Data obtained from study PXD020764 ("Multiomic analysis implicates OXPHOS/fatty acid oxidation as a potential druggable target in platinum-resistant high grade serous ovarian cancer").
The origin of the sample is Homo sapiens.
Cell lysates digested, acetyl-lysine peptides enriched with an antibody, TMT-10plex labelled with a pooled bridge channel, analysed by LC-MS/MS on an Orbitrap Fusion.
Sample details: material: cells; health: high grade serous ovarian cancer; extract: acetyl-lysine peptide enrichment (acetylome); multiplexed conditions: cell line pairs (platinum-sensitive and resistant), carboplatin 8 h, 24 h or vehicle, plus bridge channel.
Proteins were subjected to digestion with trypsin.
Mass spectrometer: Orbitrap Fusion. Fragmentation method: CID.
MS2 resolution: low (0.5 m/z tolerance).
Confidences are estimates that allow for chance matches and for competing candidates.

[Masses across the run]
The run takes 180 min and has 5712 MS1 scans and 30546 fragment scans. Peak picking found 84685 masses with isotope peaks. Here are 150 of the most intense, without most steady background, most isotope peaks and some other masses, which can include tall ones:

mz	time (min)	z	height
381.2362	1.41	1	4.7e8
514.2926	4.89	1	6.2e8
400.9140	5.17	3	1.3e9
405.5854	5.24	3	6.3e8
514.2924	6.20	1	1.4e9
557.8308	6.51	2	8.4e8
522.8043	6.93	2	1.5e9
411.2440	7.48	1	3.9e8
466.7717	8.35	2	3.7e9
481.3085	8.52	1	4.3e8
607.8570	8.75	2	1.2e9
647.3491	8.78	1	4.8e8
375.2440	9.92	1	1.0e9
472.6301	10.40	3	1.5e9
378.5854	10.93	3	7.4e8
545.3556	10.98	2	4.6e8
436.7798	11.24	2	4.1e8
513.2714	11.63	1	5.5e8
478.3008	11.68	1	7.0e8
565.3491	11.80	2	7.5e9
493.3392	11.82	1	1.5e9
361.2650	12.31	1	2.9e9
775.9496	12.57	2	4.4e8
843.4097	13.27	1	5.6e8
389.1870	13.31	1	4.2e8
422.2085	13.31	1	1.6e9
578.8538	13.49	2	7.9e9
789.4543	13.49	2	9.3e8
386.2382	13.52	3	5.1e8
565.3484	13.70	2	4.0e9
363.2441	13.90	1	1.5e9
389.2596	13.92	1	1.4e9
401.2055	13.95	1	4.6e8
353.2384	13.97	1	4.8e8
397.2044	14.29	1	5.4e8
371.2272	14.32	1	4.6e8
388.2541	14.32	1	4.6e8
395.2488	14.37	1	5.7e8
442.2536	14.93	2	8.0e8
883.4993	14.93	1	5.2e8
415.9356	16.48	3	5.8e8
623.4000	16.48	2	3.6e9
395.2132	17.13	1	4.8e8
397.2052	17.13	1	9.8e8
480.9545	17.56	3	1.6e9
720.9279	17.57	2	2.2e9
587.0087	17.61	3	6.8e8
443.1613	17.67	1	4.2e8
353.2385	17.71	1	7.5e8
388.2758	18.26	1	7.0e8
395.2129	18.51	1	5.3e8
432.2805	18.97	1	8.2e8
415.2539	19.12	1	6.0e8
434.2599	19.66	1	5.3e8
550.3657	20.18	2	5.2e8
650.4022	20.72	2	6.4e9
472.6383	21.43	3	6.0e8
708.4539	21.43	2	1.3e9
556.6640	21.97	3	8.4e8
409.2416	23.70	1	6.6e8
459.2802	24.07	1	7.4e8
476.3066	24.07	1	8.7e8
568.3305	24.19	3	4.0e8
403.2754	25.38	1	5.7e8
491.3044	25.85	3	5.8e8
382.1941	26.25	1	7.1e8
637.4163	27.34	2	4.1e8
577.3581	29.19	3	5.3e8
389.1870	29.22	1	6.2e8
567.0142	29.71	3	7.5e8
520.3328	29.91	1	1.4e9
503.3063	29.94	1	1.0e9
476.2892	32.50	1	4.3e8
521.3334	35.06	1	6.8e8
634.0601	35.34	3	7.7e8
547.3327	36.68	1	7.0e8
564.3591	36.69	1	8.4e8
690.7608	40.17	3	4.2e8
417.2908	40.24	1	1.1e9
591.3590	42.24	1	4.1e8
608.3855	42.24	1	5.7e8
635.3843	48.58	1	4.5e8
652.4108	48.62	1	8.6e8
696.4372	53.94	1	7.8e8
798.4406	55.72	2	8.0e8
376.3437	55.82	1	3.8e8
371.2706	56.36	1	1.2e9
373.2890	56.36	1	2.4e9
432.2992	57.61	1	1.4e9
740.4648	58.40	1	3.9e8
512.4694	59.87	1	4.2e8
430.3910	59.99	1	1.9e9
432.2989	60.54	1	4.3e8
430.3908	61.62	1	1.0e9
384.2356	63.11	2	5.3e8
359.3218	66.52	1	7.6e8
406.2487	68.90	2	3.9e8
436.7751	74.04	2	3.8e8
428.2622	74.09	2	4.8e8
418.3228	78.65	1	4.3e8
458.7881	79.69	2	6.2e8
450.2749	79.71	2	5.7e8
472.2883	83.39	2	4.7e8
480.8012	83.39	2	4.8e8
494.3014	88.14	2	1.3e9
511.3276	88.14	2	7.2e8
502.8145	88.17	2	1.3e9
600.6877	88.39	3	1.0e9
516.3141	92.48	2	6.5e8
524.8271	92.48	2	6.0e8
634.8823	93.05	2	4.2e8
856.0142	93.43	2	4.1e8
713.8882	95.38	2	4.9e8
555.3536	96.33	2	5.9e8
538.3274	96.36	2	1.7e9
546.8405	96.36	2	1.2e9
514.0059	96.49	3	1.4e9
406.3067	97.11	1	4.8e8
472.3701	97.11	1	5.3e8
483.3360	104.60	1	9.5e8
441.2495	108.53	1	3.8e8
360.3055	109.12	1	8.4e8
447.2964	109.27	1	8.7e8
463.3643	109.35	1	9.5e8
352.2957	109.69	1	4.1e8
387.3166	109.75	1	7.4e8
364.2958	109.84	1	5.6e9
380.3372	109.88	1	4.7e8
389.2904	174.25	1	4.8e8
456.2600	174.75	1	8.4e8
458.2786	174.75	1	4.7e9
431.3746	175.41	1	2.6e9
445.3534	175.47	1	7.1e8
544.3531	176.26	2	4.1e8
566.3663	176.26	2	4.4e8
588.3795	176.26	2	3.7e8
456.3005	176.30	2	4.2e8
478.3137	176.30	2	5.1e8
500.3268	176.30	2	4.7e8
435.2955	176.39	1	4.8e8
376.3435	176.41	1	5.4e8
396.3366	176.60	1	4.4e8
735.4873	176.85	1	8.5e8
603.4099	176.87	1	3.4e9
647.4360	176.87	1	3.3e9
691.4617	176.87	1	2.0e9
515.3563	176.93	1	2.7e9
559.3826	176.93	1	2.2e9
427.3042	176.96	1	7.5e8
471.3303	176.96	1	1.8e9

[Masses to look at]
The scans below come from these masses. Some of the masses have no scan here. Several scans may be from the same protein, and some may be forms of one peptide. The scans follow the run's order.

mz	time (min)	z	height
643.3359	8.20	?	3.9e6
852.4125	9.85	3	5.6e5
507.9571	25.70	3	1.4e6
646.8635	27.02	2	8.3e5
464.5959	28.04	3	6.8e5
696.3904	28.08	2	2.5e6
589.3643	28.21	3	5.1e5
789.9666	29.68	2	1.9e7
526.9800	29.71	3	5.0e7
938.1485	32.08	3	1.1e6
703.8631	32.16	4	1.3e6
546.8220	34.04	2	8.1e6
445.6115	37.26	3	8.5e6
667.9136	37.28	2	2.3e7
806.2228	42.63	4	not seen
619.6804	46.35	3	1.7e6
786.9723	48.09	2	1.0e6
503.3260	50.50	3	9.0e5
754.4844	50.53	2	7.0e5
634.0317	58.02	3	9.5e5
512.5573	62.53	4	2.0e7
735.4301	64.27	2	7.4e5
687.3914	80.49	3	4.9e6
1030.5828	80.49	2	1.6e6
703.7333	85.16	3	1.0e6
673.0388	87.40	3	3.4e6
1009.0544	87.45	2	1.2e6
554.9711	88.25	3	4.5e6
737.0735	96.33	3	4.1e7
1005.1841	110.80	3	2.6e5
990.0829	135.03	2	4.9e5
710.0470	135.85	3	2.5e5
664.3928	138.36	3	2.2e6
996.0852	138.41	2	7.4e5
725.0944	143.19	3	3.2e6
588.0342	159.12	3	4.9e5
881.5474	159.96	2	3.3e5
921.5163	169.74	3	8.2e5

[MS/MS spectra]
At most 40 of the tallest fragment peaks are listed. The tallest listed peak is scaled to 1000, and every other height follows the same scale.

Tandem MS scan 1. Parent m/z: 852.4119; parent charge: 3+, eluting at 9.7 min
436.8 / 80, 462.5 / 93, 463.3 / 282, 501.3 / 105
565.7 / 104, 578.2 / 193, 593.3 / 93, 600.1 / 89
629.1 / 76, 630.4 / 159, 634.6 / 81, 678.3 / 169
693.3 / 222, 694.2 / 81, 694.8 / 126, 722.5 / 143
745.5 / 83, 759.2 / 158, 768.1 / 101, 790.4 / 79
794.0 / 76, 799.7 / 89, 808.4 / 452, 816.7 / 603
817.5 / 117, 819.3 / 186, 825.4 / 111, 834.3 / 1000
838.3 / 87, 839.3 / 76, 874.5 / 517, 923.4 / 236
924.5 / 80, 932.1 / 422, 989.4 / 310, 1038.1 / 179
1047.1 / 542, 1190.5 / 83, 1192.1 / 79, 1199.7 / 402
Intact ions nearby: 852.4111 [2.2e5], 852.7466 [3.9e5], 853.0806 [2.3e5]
Match: (tmt)-RK(tmt)EEEEEEDDDDDSK(tmt)
Confidence in the match: secure
Matched peaks: y2 463.3 | y3 578.2 | y4 693.3 | y5 808.4 | y6 923.4 | y6++ 462.5 | b3++ 436.8 | b4++ 501.3 | b5++ 565.7 | b6++ 630.4 | b7++ 694.8 | b8++ 759.2 | b9++ 816.7 | b10++ 874.5 | b11++ 932.1 | b12++ 989.4 | b13++ 1047.1 | y5-H2O 790.4 | b13-H2O++ 1038.1 | y4 M+1 694.2 | y6 M+1 924.5

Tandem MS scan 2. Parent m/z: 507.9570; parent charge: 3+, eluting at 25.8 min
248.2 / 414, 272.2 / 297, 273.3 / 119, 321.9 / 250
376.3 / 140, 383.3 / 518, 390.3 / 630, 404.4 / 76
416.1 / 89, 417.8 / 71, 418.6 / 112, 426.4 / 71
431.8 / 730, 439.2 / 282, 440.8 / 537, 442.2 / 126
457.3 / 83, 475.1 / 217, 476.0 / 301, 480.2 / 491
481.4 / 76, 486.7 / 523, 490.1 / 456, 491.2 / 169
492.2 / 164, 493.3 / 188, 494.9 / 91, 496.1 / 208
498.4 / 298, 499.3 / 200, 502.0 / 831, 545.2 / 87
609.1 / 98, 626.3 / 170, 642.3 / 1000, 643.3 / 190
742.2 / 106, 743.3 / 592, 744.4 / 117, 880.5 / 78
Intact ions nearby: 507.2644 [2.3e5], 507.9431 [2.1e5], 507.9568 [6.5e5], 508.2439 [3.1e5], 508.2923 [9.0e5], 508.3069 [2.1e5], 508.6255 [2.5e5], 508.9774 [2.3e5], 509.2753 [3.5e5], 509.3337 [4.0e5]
Match: (tmt)-LHEK(ac)TPEQLR
Confidence in the match: secure
Matched peaks: y3 416.1 | y4 545.2 | y5 642.3 | y5++ 321.9 | y6 743.3 | y7++ 457.3 | b2 480.2 | b4++ 390.3 | b5 880.5 | b5++ 440.8 | b5-H2O++ 431.8 | p-H2O+++ 502.0 | b2 M+1 481.4 | y5 M+1 643.3 | y6 M+1 744.4

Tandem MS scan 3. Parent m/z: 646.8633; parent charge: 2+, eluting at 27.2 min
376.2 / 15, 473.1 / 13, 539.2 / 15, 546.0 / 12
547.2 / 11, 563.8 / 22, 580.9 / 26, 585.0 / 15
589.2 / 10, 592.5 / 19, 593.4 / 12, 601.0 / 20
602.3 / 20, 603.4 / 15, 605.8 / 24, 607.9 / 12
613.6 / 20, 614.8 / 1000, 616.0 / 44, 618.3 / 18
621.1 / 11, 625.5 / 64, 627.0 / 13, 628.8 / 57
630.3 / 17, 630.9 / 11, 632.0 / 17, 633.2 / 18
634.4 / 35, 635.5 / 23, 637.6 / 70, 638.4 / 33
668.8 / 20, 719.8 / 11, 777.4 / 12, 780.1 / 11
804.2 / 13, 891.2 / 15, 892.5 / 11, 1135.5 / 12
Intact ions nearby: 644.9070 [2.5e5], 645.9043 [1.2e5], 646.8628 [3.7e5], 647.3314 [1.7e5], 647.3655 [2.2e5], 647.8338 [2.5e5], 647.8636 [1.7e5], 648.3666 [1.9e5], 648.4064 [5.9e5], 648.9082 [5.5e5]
Match: (tmt)-ASM(ox)GVLSGK(ac)R
Confidence in the match: probable
Matched peaks: y5 602.3

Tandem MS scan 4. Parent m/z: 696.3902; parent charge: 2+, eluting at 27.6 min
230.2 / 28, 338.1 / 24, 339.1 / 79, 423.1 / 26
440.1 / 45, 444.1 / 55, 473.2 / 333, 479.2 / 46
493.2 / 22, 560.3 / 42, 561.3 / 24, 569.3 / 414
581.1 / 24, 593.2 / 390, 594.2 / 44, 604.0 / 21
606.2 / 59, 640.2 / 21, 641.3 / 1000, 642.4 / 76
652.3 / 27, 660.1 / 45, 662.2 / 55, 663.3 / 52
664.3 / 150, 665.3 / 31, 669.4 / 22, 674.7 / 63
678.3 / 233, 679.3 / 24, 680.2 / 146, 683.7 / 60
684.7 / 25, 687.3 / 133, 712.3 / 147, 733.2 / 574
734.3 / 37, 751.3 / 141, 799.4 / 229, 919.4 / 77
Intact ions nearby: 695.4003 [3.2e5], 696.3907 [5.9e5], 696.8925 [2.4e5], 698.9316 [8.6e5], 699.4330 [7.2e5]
Match: (ac)-PDPAK(ac)SAPAPK(tmt)
Confidence in the match: secure
Matched peaks: y2 473.2 | y4 641.3 | y5 712.3 | y6 799.4 | y9++ 569.3 | b4 423.1 | b5 593.2 | b6 680.2 | b7 751.3 | b9 919.4 | b6-H2O 662.2 | b7-H2O 733.2 | a6 652.3 | p-H2O++ 687.3 | b5 M+1 594.2 | y4 M+1 642.4

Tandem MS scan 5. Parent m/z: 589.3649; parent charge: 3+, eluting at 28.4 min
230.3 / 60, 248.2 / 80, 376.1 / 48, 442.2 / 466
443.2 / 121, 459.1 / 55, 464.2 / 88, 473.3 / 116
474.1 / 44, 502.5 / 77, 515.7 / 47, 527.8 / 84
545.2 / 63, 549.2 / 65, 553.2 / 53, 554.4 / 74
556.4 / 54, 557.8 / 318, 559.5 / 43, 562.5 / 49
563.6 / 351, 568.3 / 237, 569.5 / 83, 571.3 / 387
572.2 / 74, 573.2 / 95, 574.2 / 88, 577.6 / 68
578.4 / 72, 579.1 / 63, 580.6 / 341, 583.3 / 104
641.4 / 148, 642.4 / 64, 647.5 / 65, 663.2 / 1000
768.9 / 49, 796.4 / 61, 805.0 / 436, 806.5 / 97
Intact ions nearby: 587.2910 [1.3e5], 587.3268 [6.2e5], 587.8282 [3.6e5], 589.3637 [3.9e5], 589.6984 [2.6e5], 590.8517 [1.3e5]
Match: (tmt)-PDPAK(tmt)SAPAPK(tmt)
Confidence in the match: uncertain
Matched peaks: y1 376.1 | y2 473.3 | y4 641.4 | y7++ 579.1 | y9++ 663.2 | b2 442.2 | b6++ 527.8 | b7++ 563.6 | b9++ 647.5 | b2 M+1 443.2 | y2 M+1 474.1 | y4 M+1 642.4

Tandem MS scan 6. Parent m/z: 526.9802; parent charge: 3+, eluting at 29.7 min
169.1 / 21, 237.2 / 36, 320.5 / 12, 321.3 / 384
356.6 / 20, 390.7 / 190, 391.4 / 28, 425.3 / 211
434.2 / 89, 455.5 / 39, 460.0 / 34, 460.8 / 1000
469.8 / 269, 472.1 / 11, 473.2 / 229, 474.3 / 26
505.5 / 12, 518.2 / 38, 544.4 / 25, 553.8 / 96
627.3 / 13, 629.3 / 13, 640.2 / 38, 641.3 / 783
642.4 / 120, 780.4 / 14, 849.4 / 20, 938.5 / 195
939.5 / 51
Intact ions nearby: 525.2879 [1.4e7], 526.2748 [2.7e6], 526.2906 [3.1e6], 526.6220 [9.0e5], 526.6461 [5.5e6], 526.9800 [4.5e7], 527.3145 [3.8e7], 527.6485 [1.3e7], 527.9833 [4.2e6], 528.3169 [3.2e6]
Relative to scan 4, the neutral mass is about 187.15 Da heavier. The peaks in common include scan 4's y2 and y4. Moved by the same mass: scan 4's b5 to 780.4, b7 to 938.5.
Match: (tmt)-PDPAK(ac)SAPAPK(tmt)
Confidence in the match: secure
Matched peaks: y2 473.2 | y2++ 237.2 | y3 544.4 | y4 641.3 | y4++ 321.3 | y5++ 356.6 | b5 780.4 | b5++ 390.7 | b6++ 434.2 | b7 938.5 | b7++ 469.8 | b8++ 518.2 | b9++ 553.8 | y6-H2O++ 391.4 | b6-H2O++ 425.3 | b7-H2O++ 460.8 | y2 M+1 474.3 | y4 M+1 642.4 | b7 M+1 939.5

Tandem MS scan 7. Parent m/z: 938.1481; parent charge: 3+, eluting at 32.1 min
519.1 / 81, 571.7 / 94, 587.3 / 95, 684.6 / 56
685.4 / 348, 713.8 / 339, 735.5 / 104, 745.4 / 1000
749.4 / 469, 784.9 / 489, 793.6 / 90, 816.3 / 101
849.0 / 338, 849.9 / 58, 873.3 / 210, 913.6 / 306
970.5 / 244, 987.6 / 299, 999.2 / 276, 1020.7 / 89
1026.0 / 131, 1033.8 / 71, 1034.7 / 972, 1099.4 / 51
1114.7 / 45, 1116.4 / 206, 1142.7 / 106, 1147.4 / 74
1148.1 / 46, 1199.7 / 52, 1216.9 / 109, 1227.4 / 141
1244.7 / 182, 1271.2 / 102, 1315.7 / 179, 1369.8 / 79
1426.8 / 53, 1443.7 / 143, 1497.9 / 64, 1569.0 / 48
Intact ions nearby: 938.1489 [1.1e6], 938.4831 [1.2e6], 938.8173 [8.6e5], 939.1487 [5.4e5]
Match: (tmt)-K(tmt)PEESLGK(ac)GAAQENGAPEC(cam)SPR
Confidence in the match: secure
Matched peaks: y4 519.1 | y6 745.4 | y7 816.3 | y8 873.3 | y9 987.6 | y10 1116.4 | y11 1244.7 | y12 1315.7 | y14 1443.7 | b1 587.3 | b2 684.6 | b6 1142.7 | b7 1199.7 | b8 1369.8 | b8++ 685.4 | b9 1426.8 | b10 1497.9 | b10++ 749.4 | b11 1569.0 | b11++ 784.9 | b12++ 849.0 | b13++ 913.6 | b15++ 999.2 | b16++ 1034.7 | b18++ 1148.1 | b20++ 1271.2 | y10-NH3 1099.4 | a6 1114.7 | b14++ or y9-NH3 970.5 | b16-H2O++ or b16-NH3++ 1026.0 | b19++ or y11-NH3 1227.4

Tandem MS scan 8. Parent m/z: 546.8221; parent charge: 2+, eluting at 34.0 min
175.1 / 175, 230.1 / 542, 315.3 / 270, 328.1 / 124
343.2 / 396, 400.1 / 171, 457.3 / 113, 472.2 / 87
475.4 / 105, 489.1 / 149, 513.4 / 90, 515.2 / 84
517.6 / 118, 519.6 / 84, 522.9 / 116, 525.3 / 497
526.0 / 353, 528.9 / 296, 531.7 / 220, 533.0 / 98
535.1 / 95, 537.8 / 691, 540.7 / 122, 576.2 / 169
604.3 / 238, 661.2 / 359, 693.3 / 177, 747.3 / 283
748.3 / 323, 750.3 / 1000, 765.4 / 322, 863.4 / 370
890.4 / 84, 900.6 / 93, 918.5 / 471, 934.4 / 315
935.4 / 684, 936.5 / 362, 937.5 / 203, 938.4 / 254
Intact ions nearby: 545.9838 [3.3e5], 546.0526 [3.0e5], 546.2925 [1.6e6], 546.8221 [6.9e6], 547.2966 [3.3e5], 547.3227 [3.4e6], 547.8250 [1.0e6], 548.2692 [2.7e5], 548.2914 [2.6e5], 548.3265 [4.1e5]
Match: (tmt)-LGGFGSK(ac)R
Confidence in the match: secure
Matched peaks: y1 175.1 | y4 489.1 | y6 693.3 | y7 750.3 | b1 343.2 | b2 400.1 | b3 457.3 | b4 604.3 | b5 661.2 | b6 748.3 | b7 918.5 | y2-NH3 328.1 | y4-NH3 472.2 | a1 315.3 | a4 576.2 | a7 890.4 | p-H2O++ 537.8

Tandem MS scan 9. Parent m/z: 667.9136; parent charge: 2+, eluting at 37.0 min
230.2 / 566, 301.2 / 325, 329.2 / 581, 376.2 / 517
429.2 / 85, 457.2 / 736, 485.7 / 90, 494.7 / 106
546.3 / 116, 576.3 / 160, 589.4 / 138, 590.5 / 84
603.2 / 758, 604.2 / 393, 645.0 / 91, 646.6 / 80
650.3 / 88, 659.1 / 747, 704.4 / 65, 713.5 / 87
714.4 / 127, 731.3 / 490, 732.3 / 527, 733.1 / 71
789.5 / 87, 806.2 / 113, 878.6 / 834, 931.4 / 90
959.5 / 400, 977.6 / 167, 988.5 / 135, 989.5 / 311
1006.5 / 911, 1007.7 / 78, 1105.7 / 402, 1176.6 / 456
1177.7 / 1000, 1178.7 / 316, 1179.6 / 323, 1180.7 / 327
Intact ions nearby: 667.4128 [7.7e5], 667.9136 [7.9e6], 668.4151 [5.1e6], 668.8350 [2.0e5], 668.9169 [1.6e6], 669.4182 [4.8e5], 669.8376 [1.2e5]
Match: (tmt)-VQFQGK(ac)K(tmt)
Confidence in the match: secure
Matched peaks: y1 376.2 | y2 546.3 | y3 603.2 | y4 731.3 | y5 878.6 | y6 1006.5 | b1 329.2 | b2 457.2 | b4 732.3 | b5 789.5 | b6 959.5 | y6-H2O 988.5 | a1 301.2 | a2 429.2 | a3 576.3 | a4 704.4 | a6 931.4 | b4-H2O or y4-NH3 714.4 | p-H2O++ 659.1 | b4 M+1 733.1 | y6 M+1 1007.7

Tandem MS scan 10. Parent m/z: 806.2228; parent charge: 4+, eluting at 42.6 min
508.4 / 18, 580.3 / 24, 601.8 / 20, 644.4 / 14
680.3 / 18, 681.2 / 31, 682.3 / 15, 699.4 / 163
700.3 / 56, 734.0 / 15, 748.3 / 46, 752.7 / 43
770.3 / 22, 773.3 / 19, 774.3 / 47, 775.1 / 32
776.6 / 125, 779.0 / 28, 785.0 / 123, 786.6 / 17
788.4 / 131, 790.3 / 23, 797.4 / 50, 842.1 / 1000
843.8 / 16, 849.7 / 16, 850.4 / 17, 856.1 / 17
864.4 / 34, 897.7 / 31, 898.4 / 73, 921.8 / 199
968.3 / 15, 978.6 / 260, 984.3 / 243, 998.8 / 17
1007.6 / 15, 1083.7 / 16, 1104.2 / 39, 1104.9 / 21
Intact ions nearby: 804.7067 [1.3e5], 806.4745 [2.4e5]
Match: unknown

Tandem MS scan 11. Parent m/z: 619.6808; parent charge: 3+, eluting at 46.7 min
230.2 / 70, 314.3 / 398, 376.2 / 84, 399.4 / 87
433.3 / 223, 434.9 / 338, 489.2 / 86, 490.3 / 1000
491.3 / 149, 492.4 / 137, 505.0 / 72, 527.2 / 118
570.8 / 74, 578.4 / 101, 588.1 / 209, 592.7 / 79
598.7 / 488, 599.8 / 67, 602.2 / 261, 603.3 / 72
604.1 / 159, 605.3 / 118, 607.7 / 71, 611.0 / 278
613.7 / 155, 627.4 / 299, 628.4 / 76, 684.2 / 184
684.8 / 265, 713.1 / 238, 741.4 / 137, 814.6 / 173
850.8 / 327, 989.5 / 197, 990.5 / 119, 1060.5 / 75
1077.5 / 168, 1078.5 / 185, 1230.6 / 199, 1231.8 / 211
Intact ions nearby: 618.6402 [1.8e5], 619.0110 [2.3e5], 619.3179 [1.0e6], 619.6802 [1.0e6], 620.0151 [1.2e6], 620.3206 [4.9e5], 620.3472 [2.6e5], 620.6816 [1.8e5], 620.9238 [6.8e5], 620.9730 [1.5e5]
Match: (tmt)-PAEFTVDAK(ac)HGGK(tmt)
Confidence in the match: secure
Matched peaks: y1 376.2 | y2 433.3 | y3 490.3 | y4 627.4 | y4++ 314.3 | y5++ 399.4 | y6++ 434.9 | y9++ 592.7 | b3 527.2 | b7 989.5 | b8 1060.5 | b9 1230.6 | b10++ 684.8 | b11++ 713.1 | b12++ 741.4 | p-H2O+++ 613.7 | y3 M+1 491.3 | y4 M+1 628.4 | b7 M+1 990.5

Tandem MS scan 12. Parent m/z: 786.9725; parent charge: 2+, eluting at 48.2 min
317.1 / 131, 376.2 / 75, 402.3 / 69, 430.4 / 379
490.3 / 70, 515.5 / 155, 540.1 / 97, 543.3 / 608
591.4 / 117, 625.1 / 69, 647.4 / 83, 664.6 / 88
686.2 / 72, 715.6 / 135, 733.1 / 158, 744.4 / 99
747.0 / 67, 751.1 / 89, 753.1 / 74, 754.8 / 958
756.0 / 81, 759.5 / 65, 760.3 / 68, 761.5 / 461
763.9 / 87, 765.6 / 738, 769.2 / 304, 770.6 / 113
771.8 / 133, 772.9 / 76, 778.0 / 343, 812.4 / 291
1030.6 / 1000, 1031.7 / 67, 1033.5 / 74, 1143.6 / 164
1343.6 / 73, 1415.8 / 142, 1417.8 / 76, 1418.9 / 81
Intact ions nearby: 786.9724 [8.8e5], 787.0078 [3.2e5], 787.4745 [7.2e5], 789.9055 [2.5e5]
Match: (tmt)-SILPGDK(ac)TNK(tmt)
Confidence in the match: secure
Matched peaks: y1 376.2 | y2 490.3 | y3 591.4 | y4 761.5 | y7 1030.6 | y8 1143.6 | b1 317.1 | b2 430.4 | b3 543.3 | b6 812.4 | y4-NH3 744.4 | a2 402.3 | p-H2O++ 778.0 | y7 M+1 1031.7

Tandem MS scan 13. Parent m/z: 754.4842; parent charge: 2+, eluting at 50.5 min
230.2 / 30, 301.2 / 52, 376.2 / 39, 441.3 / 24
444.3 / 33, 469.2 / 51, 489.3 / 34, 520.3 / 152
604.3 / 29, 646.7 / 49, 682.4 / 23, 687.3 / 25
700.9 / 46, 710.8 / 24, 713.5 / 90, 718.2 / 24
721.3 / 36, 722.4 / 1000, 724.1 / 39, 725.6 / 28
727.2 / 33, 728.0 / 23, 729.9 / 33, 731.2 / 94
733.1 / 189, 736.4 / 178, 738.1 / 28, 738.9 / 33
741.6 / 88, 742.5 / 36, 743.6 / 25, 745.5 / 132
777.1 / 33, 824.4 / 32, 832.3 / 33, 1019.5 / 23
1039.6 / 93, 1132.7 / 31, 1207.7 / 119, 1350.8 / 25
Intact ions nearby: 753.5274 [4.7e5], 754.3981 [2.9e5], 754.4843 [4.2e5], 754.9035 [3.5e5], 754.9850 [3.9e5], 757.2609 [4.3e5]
Match: (tmt)-APAPPSK(ac)VIK(tmt)
Confidence in the match: probable
Matched peaks: y1 376.2 | y2 489.3 | y7 1039.6 | y7++ 520.3 | y9 1207.7 | y9++ 604.3 | b1 301.2 | b3 469.2 | b8 1019.5 | b9 1132.7 | y4-NH3 741.6 | a3 441.3 | a6 722.4 | p-H2O++ 745.5 | y4-NH3 M+1 742.5

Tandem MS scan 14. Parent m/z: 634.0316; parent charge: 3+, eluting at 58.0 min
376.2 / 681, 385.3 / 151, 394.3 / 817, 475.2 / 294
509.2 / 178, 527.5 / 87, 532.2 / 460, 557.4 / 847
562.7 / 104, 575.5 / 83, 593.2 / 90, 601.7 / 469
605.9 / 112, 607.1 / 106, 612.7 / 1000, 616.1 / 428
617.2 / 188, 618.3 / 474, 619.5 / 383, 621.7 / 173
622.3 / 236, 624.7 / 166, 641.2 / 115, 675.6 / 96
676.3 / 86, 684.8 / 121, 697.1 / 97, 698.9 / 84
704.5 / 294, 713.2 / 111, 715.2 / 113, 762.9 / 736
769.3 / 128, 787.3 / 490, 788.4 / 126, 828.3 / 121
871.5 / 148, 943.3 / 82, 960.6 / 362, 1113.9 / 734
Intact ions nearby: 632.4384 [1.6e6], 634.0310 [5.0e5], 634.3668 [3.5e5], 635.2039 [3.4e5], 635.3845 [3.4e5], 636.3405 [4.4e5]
Match: (tmt)-EDLQLDK(ac)PASGVK(tmt)
Confidence in the match: secure
Matched peaks: y1 376.2 | y2 475.2 | y3 532.2 | y6 787.3 | y6++ 394.3 | y9++ 593.2 | b4 715.2 | b5 828.3 | b6 943.3 | b7++ 557.4 | b8++ 605.9 | b9++ 641.2 | b10++ 684.8 | b11++ 713.2 | b12++ 762.9 | y6-H2O 769.3 | y6-H2O++ 385.3 | b10-NH3++ or b10-H2O++ 676.3 | y6 M+1 788.4

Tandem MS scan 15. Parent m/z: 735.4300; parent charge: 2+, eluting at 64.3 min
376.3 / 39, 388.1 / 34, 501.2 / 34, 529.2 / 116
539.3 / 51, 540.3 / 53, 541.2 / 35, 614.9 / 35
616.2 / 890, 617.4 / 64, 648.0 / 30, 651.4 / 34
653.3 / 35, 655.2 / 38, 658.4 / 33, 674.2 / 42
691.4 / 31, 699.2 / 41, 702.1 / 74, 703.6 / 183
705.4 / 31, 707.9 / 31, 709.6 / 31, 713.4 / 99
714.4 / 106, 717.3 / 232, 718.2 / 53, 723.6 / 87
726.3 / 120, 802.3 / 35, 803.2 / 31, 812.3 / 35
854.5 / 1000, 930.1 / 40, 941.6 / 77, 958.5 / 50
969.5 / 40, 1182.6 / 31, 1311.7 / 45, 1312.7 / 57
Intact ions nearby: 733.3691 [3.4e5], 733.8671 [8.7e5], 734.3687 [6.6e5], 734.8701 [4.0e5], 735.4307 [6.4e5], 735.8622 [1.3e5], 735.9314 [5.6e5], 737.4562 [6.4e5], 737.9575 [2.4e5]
Match: (tmt)-GTLDPVEK(ac)ALR
Confidence in the match: secure
Matched peaks: y4 529.2 | y5 658.4 | y7 854.5 | y8 969.5 | b2 388.1 | b3 501.2 | b4 616.2 | b5 713.4 | b6 812.3 | b7 941.6 | b9 1182.6 | p-H2O++ 726.3 | b4 M+1 617.4

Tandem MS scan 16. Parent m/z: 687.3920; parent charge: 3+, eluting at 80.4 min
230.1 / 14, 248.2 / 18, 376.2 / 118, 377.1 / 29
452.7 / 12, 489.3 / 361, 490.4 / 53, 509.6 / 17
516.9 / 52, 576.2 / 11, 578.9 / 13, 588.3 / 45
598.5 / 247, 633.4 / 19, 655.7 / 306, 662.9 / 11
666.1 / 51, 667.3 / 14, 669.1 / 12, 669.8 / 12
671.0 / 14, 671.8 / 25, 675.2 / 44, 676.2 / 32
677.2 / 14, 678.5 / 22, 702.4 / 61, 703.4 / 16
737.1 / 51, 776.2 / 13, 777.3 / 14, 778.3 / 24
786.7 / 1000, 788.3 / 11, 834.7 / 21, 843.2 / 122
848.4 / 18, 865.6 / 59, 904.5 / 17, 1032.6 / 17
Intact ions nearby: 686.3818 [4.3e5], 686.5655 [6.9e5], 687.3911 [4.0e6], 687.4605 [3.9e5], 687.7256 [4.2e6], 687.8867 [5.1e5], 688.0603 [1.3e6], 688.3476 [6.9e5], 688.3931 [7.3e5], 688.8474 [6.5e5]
Match: (tmt)-QFK(ac)TQQYYNVLK(tmt)
Confidence in the match: secure
Matched peaks: y1 376.2 | y2 489.3 | y3 588.3 | y4 702.4 | y5 865.6 | y10++ 778.3 | b3 675.2 | b6++ 516.9 | b7++ 598.5 | b9++ 737.1 | b10++ 786.7 | b11++ or y11-H2O++ 843.2 | y1 M+1 377.1 | y2 M+1 490.4 | y4 M+1 703.4

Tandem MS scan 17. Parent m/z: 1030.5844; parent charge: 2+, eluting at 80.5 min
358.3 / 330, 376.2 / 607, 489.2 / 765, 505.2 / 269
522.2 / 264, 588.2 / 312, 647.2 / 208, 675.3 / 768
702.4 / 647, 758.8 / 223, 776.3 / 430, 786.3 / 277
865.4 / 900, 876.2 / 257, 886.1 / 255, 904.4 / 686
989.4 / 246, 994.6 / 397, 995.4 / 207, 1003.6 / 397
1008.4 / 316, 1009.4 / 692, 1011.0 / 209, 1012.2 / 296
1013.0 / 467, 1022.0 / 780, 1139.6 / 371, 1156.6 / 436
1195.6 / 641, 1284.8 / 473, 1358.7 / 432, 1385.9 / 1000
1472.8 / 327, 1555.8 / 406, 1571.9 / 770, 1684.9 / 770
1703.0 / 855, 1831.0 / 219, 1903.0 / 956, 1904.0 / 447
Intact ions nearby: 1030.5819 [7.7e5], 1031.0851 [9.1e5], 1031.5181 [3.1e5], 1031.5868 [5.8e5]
The same neutral mass as scan 16, in a different charge state and at about the same time. Shared peaks include scan 16's b3, b10++, y1, y2, y3, y4 and y5.
Match: (tmt)-QFK(ac)TQQYYNVLK(tmt)
Confidence in the match: secure
Matched peaks: y1 376.2 | y2 489.2 | y3 588.2 | y4 702.4 | y5 865.4 | y7 1156.6 | y8 1284.8 | y9 1385.9 | y10 1555.8 | y11 1703.0 | b1 358.3 | b2 505.2 | b3 675.3 | b4 776.3 | b5 904.4 | b7 1195.6 | b8 1358.7 | b9 1472.8 | b10 1571.9 | b10++ 786.3 | b11 1684.9 | a3 647.2

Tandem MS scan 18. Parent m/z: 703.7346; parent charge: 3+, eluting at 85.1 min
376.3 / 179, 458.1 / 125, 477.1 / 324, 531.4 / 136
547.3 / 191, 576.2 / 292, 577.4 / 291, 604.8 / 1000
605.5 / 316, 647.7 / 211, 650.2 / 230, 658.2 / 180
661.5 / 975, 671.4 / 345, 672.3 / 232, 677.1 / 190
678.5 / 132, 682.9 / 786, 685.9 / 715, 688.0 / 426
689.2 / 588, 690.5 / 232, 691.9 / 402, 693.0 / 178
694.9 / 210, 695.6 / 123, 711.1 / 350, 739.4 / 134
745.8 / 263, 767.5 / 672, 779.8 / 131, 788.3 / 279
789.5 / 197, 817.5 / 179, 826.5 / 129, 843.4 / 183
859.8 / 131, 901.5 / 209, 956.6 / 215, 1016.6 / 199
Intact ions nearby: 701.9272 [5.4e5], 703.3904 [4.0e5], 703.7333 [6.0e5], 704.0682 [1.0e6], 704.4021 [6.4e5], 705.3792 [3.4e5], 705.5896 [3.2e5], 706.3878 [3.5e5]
Match: (tmt)-LDK(ac)SQIHDIVLVGGSTR
Confidence in the match: secure
Matched peaks: y5 477.1 | y6 576.2 | y7 689.2 | y8 788.3 | y9 901.5 | y10 1016.6 | y11++ 577.4 | y15++ 826.5 | b2 458.1 | b5 843.4 | b6 956.6 | b7++ 547.3 | b8++ 604.8 | b9++ 661.5 | b10++ 711.1 | b11++ 767.5

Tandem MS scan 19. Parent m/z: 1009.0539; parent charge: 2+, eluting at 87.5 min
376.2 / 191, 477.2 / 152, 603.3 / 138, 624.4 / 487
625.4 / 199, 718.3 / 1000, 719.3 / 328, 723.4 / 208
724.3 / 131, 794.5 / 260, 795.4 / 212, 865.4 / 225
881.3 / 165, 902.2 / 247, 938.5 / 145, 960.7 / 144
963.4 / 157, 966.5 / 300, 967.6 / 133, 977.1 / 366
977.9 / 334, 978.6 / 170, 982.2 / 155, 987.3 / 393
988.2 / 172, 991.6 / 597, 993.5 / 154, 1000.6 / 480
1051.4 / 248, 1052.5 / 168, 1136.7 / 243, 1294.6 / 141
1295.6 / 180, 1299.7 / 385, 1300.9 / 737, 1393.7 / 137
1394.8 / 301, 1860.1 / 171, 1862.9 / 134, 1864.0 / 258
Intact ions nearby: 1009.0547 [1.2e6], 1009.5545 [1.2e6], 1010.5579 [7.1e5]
Match: (tmt)-ANSTDYGLTAAVFTK(tmt)
Confidence in the match: secure
Matched peaks: y1 376.2 | y2 477.2 | y3 624.4 | y4 723.4 | y5 794.5 | y6 865.4 | y7 966.5 | y9 1136.7 | y10 1299.7 | b4 603.3 | b5 718.3 | b6 881.3 | b7 938.5 | b8 1051.4 | b11 1294.6 | b12 1393.7 | y3 M+1 625.4 | b5 M+1 719.3 | y7 M+1 967.6 | b8 M+1 1052.5

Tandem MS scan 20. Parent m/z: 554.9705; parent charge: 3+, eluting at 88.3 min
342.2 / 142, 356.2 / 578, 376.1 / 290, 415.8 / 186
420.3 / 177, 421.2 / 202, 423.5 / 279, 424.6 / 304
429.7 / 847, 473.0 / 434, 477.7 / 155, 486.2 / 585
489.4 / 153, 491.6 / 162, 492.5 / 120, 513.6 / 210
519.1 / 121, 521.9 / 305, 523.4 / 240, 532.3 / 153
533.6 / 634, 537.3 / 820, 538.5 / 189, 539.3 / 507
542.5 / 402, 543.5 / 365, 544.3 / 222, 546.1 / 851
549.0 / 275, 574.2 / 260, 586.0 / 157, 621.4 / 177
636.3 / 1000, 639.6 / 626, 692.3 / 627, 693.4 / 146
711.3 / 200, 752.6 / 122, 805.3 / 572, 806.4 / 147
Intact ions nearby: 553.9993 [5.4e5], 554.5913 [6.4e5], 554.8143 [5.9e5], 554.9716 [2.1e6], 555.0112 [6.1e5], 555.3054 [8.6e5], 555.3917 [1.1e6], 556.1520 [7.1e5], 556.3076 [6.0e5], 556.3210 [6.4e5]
Match: (tmt)-MVNHFIAEFK(ac)R
Confidence in the match: probable
Matched peaks: y4 621.4 | y5 692.3 | y6 805.3 | b3 574.2 | b4 711.3 | b4++ 356.2 | b5++ 429.7 | b6++ 486.2 | b7++ 521.9 | p-H2O+++ 549.0 | y5 M+1 693.4 | y6 M+1 806.4

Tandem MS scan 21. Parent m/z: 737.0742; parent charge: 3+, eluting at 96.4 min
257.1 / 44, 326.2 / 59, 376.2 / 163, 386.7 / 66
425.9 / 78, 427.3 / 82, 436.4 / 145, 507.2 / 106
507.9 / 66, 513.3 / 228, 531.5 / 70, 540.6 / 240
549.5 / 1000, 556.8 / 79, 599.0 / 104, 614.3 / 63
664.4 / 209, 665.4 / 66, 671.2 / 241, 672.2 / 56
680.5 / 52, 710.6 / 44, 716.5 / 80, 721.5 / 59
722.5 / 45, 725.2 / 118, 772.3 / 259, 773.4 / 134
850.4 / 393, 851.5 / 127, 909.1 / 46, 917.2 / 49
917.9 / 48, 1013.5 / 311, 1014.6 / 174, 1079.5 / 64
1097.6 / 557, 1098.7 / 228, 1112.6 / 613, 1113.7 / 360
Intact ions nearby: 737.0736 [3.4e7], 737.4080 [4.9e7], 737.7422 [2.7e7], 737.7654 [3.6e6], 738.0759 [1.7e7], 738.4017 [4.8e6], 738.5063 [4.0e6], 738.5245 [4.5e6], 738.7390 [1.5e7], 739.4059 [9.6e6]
Match: (tmt)-TFSVWYVPEVTGTHK(tmt)
Confidence in the match: secure
Matched peaks: y1 376.2 | y2 513.3 | y2++ 257.1 | y3 614.3 | y5 772.3 | y5++ 386.7 | y6++ 436.4 | y8 1097.6 | y8++ 549.5 | y9++ 599.0 | y10++ 680.5 | b4 664.4 | b5 850.4 | b6 1013.5 | b7 1112.6 | b7++ 556.8 | b14++ 917.9 | y8-H2O 1079.5 | y4 or y10-H2O++ 671.2 | b4 M+1 665.4 | b5 M+1 851.5 | b6 M+1 1014.6 | y8 M+1 1098.7 | b7 M+1 1113.7

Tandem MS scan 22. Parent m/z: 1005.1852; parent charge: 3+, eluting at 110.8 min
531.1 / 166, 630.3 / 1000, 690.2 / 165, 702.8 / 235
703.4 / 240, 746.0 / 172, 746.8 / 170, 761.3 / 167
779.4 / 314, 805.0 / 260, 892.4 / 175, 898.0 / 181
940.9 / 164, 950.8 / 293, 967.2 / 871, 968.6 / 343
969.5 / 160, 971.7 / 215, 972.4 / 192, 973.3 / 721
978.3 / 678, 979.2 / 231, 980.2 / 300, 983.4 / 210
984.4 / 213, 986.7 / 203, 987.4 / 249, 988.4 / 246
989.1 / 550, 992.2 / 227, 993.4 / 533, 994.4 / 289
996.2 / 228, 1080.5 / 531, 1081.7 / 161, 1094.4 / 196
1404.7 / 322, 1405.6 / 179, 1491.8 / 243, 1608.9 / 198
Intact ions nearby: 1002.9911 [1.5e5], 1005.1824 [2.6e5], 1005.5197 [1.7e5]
Match: (tmt)-ETAVPGPLGIEDISPNLSPDDK(ac)SFSR picked at isotope +1
Confidence in the match: probable
Matched peaks: y8 993.4 | y9 1080.5 | y12 1404.7 | y12++ 702.8 | y13 1491.8 | b3 531.1 | b4 630.3 | b13++ 761.3 | b14 1608.9 | b14++ 805.0 | b17++ 967.2 | y17-H2O++ 972.4 | y8 M+1 994.4 | y9 M+1 1081.7 | y12 M+1 1405.6

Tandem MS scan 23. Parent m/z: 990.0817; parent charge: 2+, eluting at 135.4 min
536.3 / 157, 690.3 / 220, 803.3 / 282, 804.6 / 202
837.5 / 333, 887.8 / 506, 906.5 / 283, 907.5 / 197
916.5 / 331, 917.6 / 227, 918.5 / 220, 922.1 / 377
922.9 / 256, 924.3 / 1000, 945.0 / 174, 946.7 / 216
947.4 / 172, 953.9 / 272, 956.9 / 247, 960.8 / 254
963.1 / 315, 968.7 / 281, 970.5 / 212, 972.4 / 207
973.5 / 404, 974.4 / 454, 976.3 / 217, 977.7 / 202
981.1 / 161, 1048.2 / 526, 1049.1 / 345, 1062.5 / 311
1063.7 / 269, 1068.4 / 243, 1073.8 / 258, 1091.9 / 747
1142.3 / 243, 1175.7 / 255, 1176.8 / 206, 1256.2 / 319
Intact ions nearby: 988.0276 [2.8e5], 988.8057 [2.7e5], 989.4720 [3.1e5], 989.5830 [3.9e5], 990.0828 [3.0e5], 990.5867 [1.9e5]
Match: (tmt)-QYVALK(ac)MVRNEK(tmt)
Confidence in the match: uncertain
Next best: (tmt)-FGANAILGVSLAVC(cam)K(tmt) picked at isotope +1 - outside chance
Another sequence also explains some of the peaks.
Matched peaks for the first candidate: y7 1175.7 | b5 804.6 | b6 974.4 | p-H2O++ 981.1 | y7 M+1 1176.8

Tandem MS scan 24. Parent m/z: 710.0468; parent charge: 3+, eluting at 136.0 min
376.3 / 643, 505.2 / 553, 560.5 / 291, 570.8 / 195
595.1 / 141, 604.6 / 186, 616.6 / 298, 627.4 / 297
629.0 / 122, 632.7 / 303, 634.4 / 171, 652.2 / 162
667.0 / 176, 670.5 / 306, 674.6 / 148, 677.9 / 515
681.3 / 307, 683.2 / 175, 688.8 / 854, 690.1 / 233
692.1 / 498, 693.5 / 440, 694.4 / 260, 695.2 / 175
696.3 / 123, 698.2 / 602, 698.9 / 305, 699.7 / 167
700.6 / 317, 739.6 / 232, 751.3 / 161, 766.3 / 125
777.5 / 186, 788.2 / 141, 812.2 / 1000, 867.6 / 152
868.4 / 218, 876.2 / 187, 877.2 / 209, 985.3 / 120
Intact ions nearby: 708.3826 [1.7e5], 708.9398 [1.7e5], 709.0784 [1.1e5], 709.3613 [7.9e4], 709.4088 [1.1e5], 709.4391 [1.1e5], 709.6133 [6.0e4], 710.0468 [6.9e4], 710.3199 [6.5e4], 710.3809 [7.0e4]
Match: no peptide assigned

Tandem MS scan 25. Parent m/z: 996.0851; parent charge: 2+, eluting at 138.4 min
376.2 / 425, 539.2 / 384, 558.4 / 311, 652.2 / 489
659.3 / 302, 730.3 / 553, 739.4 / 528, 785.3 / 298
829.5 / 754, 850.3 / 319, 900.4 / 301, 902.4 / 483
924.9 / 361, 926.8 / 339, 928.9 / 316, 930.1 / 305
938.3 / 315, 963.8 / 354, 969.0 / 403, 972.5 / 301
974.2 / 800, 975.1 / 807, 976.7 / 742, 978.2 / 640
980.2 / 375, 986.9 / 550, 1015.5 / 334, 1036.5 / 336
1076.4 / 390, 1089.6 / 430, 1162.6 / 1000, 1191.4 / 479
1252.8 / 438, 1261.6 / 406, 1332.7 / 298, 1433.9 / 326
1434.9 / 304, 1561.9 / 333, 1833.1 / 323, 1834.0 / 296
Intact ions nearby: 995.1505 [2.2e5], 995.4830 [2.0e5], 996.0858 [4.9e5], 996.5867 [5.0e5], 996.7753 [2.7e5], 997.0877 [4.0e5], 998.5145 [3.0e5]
Match: (tmt)-TVQTAVFLYSLYK(tmt)
Confidence in the match: secure
Matched peaks: y1 376.2 | y2 539.2 | y3 652.2 | y4 739.4 | y5 902.4 | y6 1015.5 | y7 1162.6 | y8 1261.6 | y9 1332.7 | y10 1433.9 | y11 1561.9 | b3 558.4 | b4 659.3 | b5 730.3 | b6 829.5 | b7 976.7 | b8 1089.6 | b9 1252.8 | p-H2O++ 986.9 | y10 M+1 1434.9

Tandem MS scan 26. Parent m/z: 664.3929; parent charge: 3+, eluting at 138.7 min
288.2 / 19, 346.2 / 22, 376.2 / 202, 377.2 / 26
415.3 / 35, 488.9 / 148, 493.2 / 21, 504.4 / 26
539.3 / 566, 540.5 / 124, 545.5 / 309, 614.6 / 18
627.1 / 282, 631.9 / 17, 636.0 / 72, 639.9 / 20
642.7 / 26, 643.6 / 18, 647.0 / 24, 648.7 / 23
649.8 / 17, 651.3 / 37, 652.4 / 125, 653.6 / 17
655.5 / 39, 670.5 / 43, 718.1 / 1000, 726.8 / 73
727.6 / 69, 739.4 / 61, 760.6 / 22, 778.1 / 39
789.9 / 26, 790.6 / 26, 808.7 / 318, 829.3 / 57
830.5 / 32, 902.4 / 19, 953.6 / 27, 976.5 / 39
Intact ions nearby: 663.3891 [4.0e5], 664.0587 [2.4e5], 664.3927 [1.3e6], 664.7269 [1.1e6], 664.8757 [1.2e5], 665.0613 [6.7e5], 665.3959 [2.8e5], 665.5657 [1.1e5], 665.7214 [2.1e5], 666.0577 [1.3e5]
The same neutral mass as scan 25, at another charge and at about the same time. The peaks in common include that scan's b6, b7, y1, y2, y3, y4 and y5.
Match: (tmt)-TVQTAVFLYSLYK(tmt)
Confidence in the match: secure
Matched peaks: y1 376.2 | y2 539.3 | y3 652.4 | y4 739.4 | y5 902.4 | b6 829.3 | b6++ 415.3 | b7 976.5 | b7++ 488.9 | b8++ 545.5 | b9++ 627.1 | b10++ 670.5 | b11++ 726.8 | b12++ 808.7 | b11-H2O++ 718.1 | y1 M+1 377.2 | y2 M+1 540.5 | y3 M+1 653.6 | b6 M+1 830.5

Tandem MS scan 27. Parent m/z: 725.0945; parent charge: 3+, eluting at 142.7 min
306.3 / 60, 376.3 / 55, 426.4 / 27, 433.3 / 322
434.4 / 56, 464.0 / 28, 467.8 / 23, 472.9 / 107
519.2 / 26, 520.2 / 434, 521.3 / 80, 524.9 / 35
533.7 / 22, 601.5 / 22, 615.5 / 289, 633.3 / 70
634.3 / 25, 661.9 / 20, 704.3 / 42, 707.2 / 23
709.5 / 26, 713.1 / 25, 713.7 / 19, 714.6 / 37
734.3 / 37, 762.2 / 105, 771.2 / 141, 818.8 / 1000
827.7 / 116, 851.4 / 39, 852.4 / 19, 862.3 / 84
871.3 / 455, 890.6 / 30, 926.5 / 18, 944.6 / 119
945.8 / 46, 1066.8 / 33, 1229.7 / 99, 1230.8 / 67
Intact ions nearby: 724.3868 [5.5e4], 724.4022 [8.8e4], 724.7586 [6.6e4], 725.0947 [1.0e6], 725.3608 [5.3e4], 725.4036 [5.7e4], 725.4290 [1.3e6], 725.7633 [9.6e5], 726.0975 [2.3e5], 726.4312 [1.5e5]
Match: (tmt)-YIVFVTNYPLTISGK(tmt)
Confidence in the match: secure
Matched peaks: y1 376.3 | y2 433.3 | y3 520.2 | y4 633.3 | y7 944.6 | y7++ 472.9 | y10++ 661.9 | b5 851.4 | b7 1066.8 | b8 1229.7 | b11++ 771.2 | b12++ 827.7 | b13++ 871.3 | b7-H2O++ 524.9 | b11-H2O++ 762.2 | b12-H2O++ 818.8 | b13-H2O++ 862.3 | b14-H2O++ 890.6 | b8++ or y4-H2O 615.5 | y2 M+1 434.4 | y3 M+1 521.3 | y4 M+1 634.3 | b5 M+1 852.4 | y7 M+1 945.8 | b8 M+1 1230.8

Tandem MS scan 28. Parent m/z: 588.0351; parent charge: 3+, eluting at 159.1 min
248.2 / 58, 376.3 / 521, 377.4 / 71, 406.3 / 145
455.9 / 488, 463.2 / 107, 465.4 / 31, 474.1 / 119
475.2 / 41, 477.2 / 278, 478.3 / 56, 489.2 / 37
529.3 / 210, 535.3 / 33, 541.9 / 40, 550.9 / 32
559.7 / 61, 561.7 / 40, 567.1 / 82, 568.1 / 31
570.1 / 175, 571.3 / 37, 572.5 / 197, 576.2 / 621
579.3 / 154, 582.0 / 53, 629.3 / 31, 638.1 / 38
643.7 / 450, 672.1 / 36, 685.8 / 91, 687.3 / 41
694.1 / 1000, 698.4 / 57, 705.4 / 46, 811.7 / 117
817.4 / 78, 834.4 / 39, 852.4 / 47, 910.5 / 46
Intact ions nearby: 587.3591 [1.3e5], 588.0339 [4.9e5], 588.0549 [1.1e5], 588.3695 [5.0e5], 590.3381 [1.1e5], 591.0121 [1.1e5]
Match: (tmt)-GAVGALLVFDLTK(tmt)
Confidence in the match: secure
Matched peaks: y1 376.3 | y2 477.2 | y4 705.4 | y5 852.4 | b6 698.4 | b7++ 406.3 | b8 910.5 | b8++ 455.9 | b9++ 529.3 | b11++ 643.7 | b12++ 694.1 | y4-H2O 687.3 | y5-H2O 834.4 | y1 M+1 377.4 | y2 M+1 478.3

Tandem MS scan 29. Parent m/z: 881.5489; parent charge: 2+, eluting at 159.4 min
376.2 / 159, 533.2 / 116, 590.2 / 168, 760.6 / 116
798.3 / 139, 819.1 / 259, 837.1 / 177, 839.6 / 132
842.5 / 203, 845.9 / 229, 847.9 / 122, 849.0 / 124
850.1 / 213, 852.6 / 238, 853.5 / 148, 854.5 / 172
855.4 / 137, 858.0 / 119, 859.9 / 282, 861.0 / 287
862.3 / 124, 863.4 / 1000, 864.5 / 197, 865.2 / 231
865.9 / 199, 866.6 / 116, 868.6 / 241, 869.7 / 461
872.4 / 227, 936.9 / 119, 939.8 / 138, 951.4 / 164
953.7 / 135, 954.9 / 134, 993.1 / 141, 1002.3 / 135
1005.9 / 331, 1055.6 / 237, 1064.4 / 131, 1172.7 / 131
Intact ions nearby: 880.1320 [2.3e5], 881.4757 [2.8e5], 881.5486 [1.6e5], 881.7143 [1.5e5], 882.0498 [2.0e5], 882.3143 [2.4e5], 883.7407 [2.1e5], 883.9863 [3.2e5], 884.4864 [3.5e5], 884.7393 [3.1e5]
Match: (tmt)-GAVGALLVFDLTK(tmt)
Confidence in the match: probable
Matched peaks: y1 376.2 | y3 590.2 | y5 852.6 | y6 951.4 | y7 1064.4 | b10 1172.7 | p-H2O++ 872.4 | y5 M+1 853.5

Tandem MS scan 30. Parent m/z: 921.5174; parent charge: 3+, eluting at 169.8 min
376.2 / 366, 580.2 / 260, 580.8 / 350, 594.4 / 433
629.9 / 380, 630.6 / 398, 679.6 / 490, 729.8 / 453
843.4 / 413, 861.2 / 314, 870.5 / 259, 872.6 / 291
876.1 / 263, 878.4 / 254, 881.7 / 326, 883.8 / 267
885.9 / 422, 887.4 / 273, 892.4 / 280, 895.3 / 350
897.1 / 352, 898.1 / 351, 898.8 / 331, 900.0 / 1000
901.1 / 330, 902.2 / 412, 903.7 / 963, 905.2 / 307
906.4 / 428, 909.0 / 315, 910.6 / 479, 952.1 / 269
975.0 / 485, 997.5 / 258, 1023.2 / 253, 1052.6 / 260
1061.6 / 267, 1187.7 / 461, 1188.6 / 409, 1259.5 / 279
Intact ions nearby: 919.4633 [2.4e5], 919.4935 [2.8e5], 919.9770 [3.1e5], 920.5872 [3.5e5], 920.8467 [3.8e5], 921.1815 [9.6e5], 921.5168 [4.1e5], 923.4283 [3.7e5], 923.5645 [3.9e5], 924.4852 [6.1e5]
Match: (tmt)-DIALGVFDVVVTDPSC(cam)PASVLK(tmt) picked at isotope +2
Confidence in the match: uncertain
Matched peaks: y1 376.2 | y6 843.4 | y9 1187.7 | y9++ 594.4 | y15++ 909.0 | b11++ 679.6 | b12++ 729.8 | b15-H2O++ 870.5 | y9 M+1 1188.6

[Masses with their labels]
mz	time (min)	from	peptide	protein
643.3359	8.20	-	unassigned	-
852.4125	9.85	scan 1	(tmt)-RK(tmt)EEEEEEDDDDDSK(tmt)	CHD4
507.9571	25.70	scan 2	(tmt)-LHEK(ac)TPEQLR	ACSF2
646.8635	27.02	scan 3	(tmt)-ASM(ox)GVLSGK(ac)R	TP53BP1
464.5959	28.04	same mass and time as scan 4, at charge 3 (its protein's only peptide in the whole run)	(ac)-PDPAK(ac)SAPAPK(tmt)	H2BC9 (or a close relative) (rests on one peptide)
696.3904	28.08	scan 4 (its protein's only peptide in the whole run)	(ac)-PDPAK(ac)SAPAPK(tmt)	H2BC9 (or a close relative) (rests on one peptide)
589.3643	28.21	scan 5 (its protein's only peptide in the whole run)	(tmt)-PDPAK(tmt)SAPAPK(tmt) (uncertain)	H2BC9 (or a close relative), if the peptide is right (rests on one peptide)
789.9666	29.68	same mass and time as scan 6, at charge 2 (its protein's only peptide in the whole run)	(tmt)-PDPAK(ac)SAPAPK(tmt)	H2BC9 (or a close relative) (rests on one peptide)
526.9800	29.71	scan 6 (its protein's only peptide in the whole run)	(tmt)-PDPAK(ac)SAPAPK(tmt)	H2BC9 (or a close relative) (rests on one peptide)
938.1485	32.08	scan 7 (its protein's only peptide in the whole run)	(tmt)-K(tmt)PEESLGK(ac)GAAQENGAPEC(cam)SPR	JADE1 (rests on one peptide)
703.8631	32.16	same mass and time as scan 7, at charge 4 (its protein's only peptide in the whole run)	(tmt)-K(tmt)PEESLGK(ac)GAAQENGAPEC(cam)SPR	JADE1 (rests on one peptide)
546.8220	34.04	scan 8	(tmt)-LGGFGSK(ac)R	CHD4
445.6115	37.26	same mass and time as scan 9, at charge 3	(tmt)-VQFQGK(ac)K(tmt)	SSB
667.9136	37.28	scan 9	(tmt)-VQFQGK(ac)K(tmt)	SSB
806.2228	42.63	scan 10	unassigned	-
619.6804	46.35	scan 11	(tmt)-PAEFTVDAK(ac)HGGK(tmt)	FLNA
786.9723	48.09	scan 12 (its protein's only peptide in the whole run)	(tmt)-SILPGDK(ac)TNK(tmt)	PAK1 (rests on one peptide)
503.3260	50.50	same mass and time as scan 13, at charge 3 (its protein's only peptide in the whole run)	(tmt)-APAPPSK(ac)VIK(tmt)	WAPL (rests on one peptide)
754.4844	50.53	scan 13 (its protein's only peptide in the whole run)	(tmt)-APAPPSK(ac)VIK(tmt)	WAPL (rests on one peptide)
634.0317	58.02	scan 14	(tmt)-EDLQLDK(ac)PASGVK(tmt)	GTF2I
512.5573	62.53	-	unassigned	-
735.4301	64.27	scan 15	(tmt)-GTLDPVEK(ac)ALR	HSPA8
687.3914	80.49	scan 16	(tmt)-QFK(ac)TQQYYNVLK(tmt)	ACSF2
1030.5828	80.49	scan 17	(tmt)-QFK(ac)TQQYYNVLK(tmt)	ACSF2
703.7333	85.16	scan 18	(tmt)-LDK(ac)SQIHDIVLVGGSTR	HSPA8
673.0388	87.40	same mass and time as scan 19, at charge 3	(tmt)-ANSTDYGLTAAVFTK(tmt)	ALDH1A3
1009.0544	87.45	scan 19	(tmt)-ANSTDYGLTAAVFTK(tmt)	ALDH1A3
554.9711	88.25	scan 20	(tmt)-MVNHFIAEFK(ac)R	HSPA8
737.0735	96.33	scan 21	(tmt)-TFSVWYVPEVTGTHK(tmt)	FLNA
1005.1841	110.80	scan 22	(tmt)-ETAVPGPLGIEDISPNLSPDDK(ac)SFSR picked at isotope +1	TP53BP1
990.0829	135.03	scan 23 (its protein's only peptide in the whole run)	(tmt)-QYVALK(ac)MVRNEK(tmt) (uncertain)	DYRK3, if the peptide is right (rests on one peptide)
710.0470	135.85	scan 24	unassigned	-
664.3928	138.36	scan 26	(tmt)-TVQTAVFLYSLYK(tmt)	CHD4
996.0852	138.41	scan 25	(tmt)-TVQTAVFLYSLYK(tmt)	CHD4
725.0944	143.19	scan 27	(tmt)-YIVFVTNYPLTISGK(tmt)	ACSF2
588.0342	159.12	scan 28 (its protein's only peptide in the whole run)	(tmt)-GAVGALLVFDLTK(tmt)	RAB25 (rests on one peptide)
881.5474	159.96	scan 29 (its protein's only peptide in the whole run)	(tmt)-GAVGALLVFDLTK(tmt)	RAB25 (rests on one peptide)
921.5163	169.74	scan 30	(tmt)-DIALGVFDVVVTDPSC(cam)PASVLK(tmt) picked at isotope +2 (uncertain)	TP53BP1, if the peptide is right

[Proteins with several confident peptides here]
- Scans 1, 8, 25 and 26: 3 peptides of Chromodomain-helicase-DNA-binding protein 4 (CHD4, Q14839). These scans cover residues 132-146, 298-305 and 758-770 of its 1912 residues.
- Scans 2, 16, 17 and 27: 3 peptides of Medium-chain acyl-CoA ligase ACSF2, mitochondrial (ACSF2, Q96CM8). These scans cover residues 180-191, 293-302 and 585-599 of its 615 residues.
- Scans 3 and 22: 2 peptides of TP53-binding protein 1 (TP53BP1, Q12888). These scans cover residues 1413-1438 and 1659-1668 of its 1972 residues. Scan 30 may belong here too.
- Scans 11 and 21: 2 peptides of Filamin-A (FLNA, P21333). These scans cover residues 341-355 and 692-704 of its 2647 residues.
- Scans 15, 18 and 20: 3 peptides of Heat shock cognate 71 kDa protein (HSPA8, P11142). These scans cover residues 237-247, 312-322 and 326-342 of its 646 residues.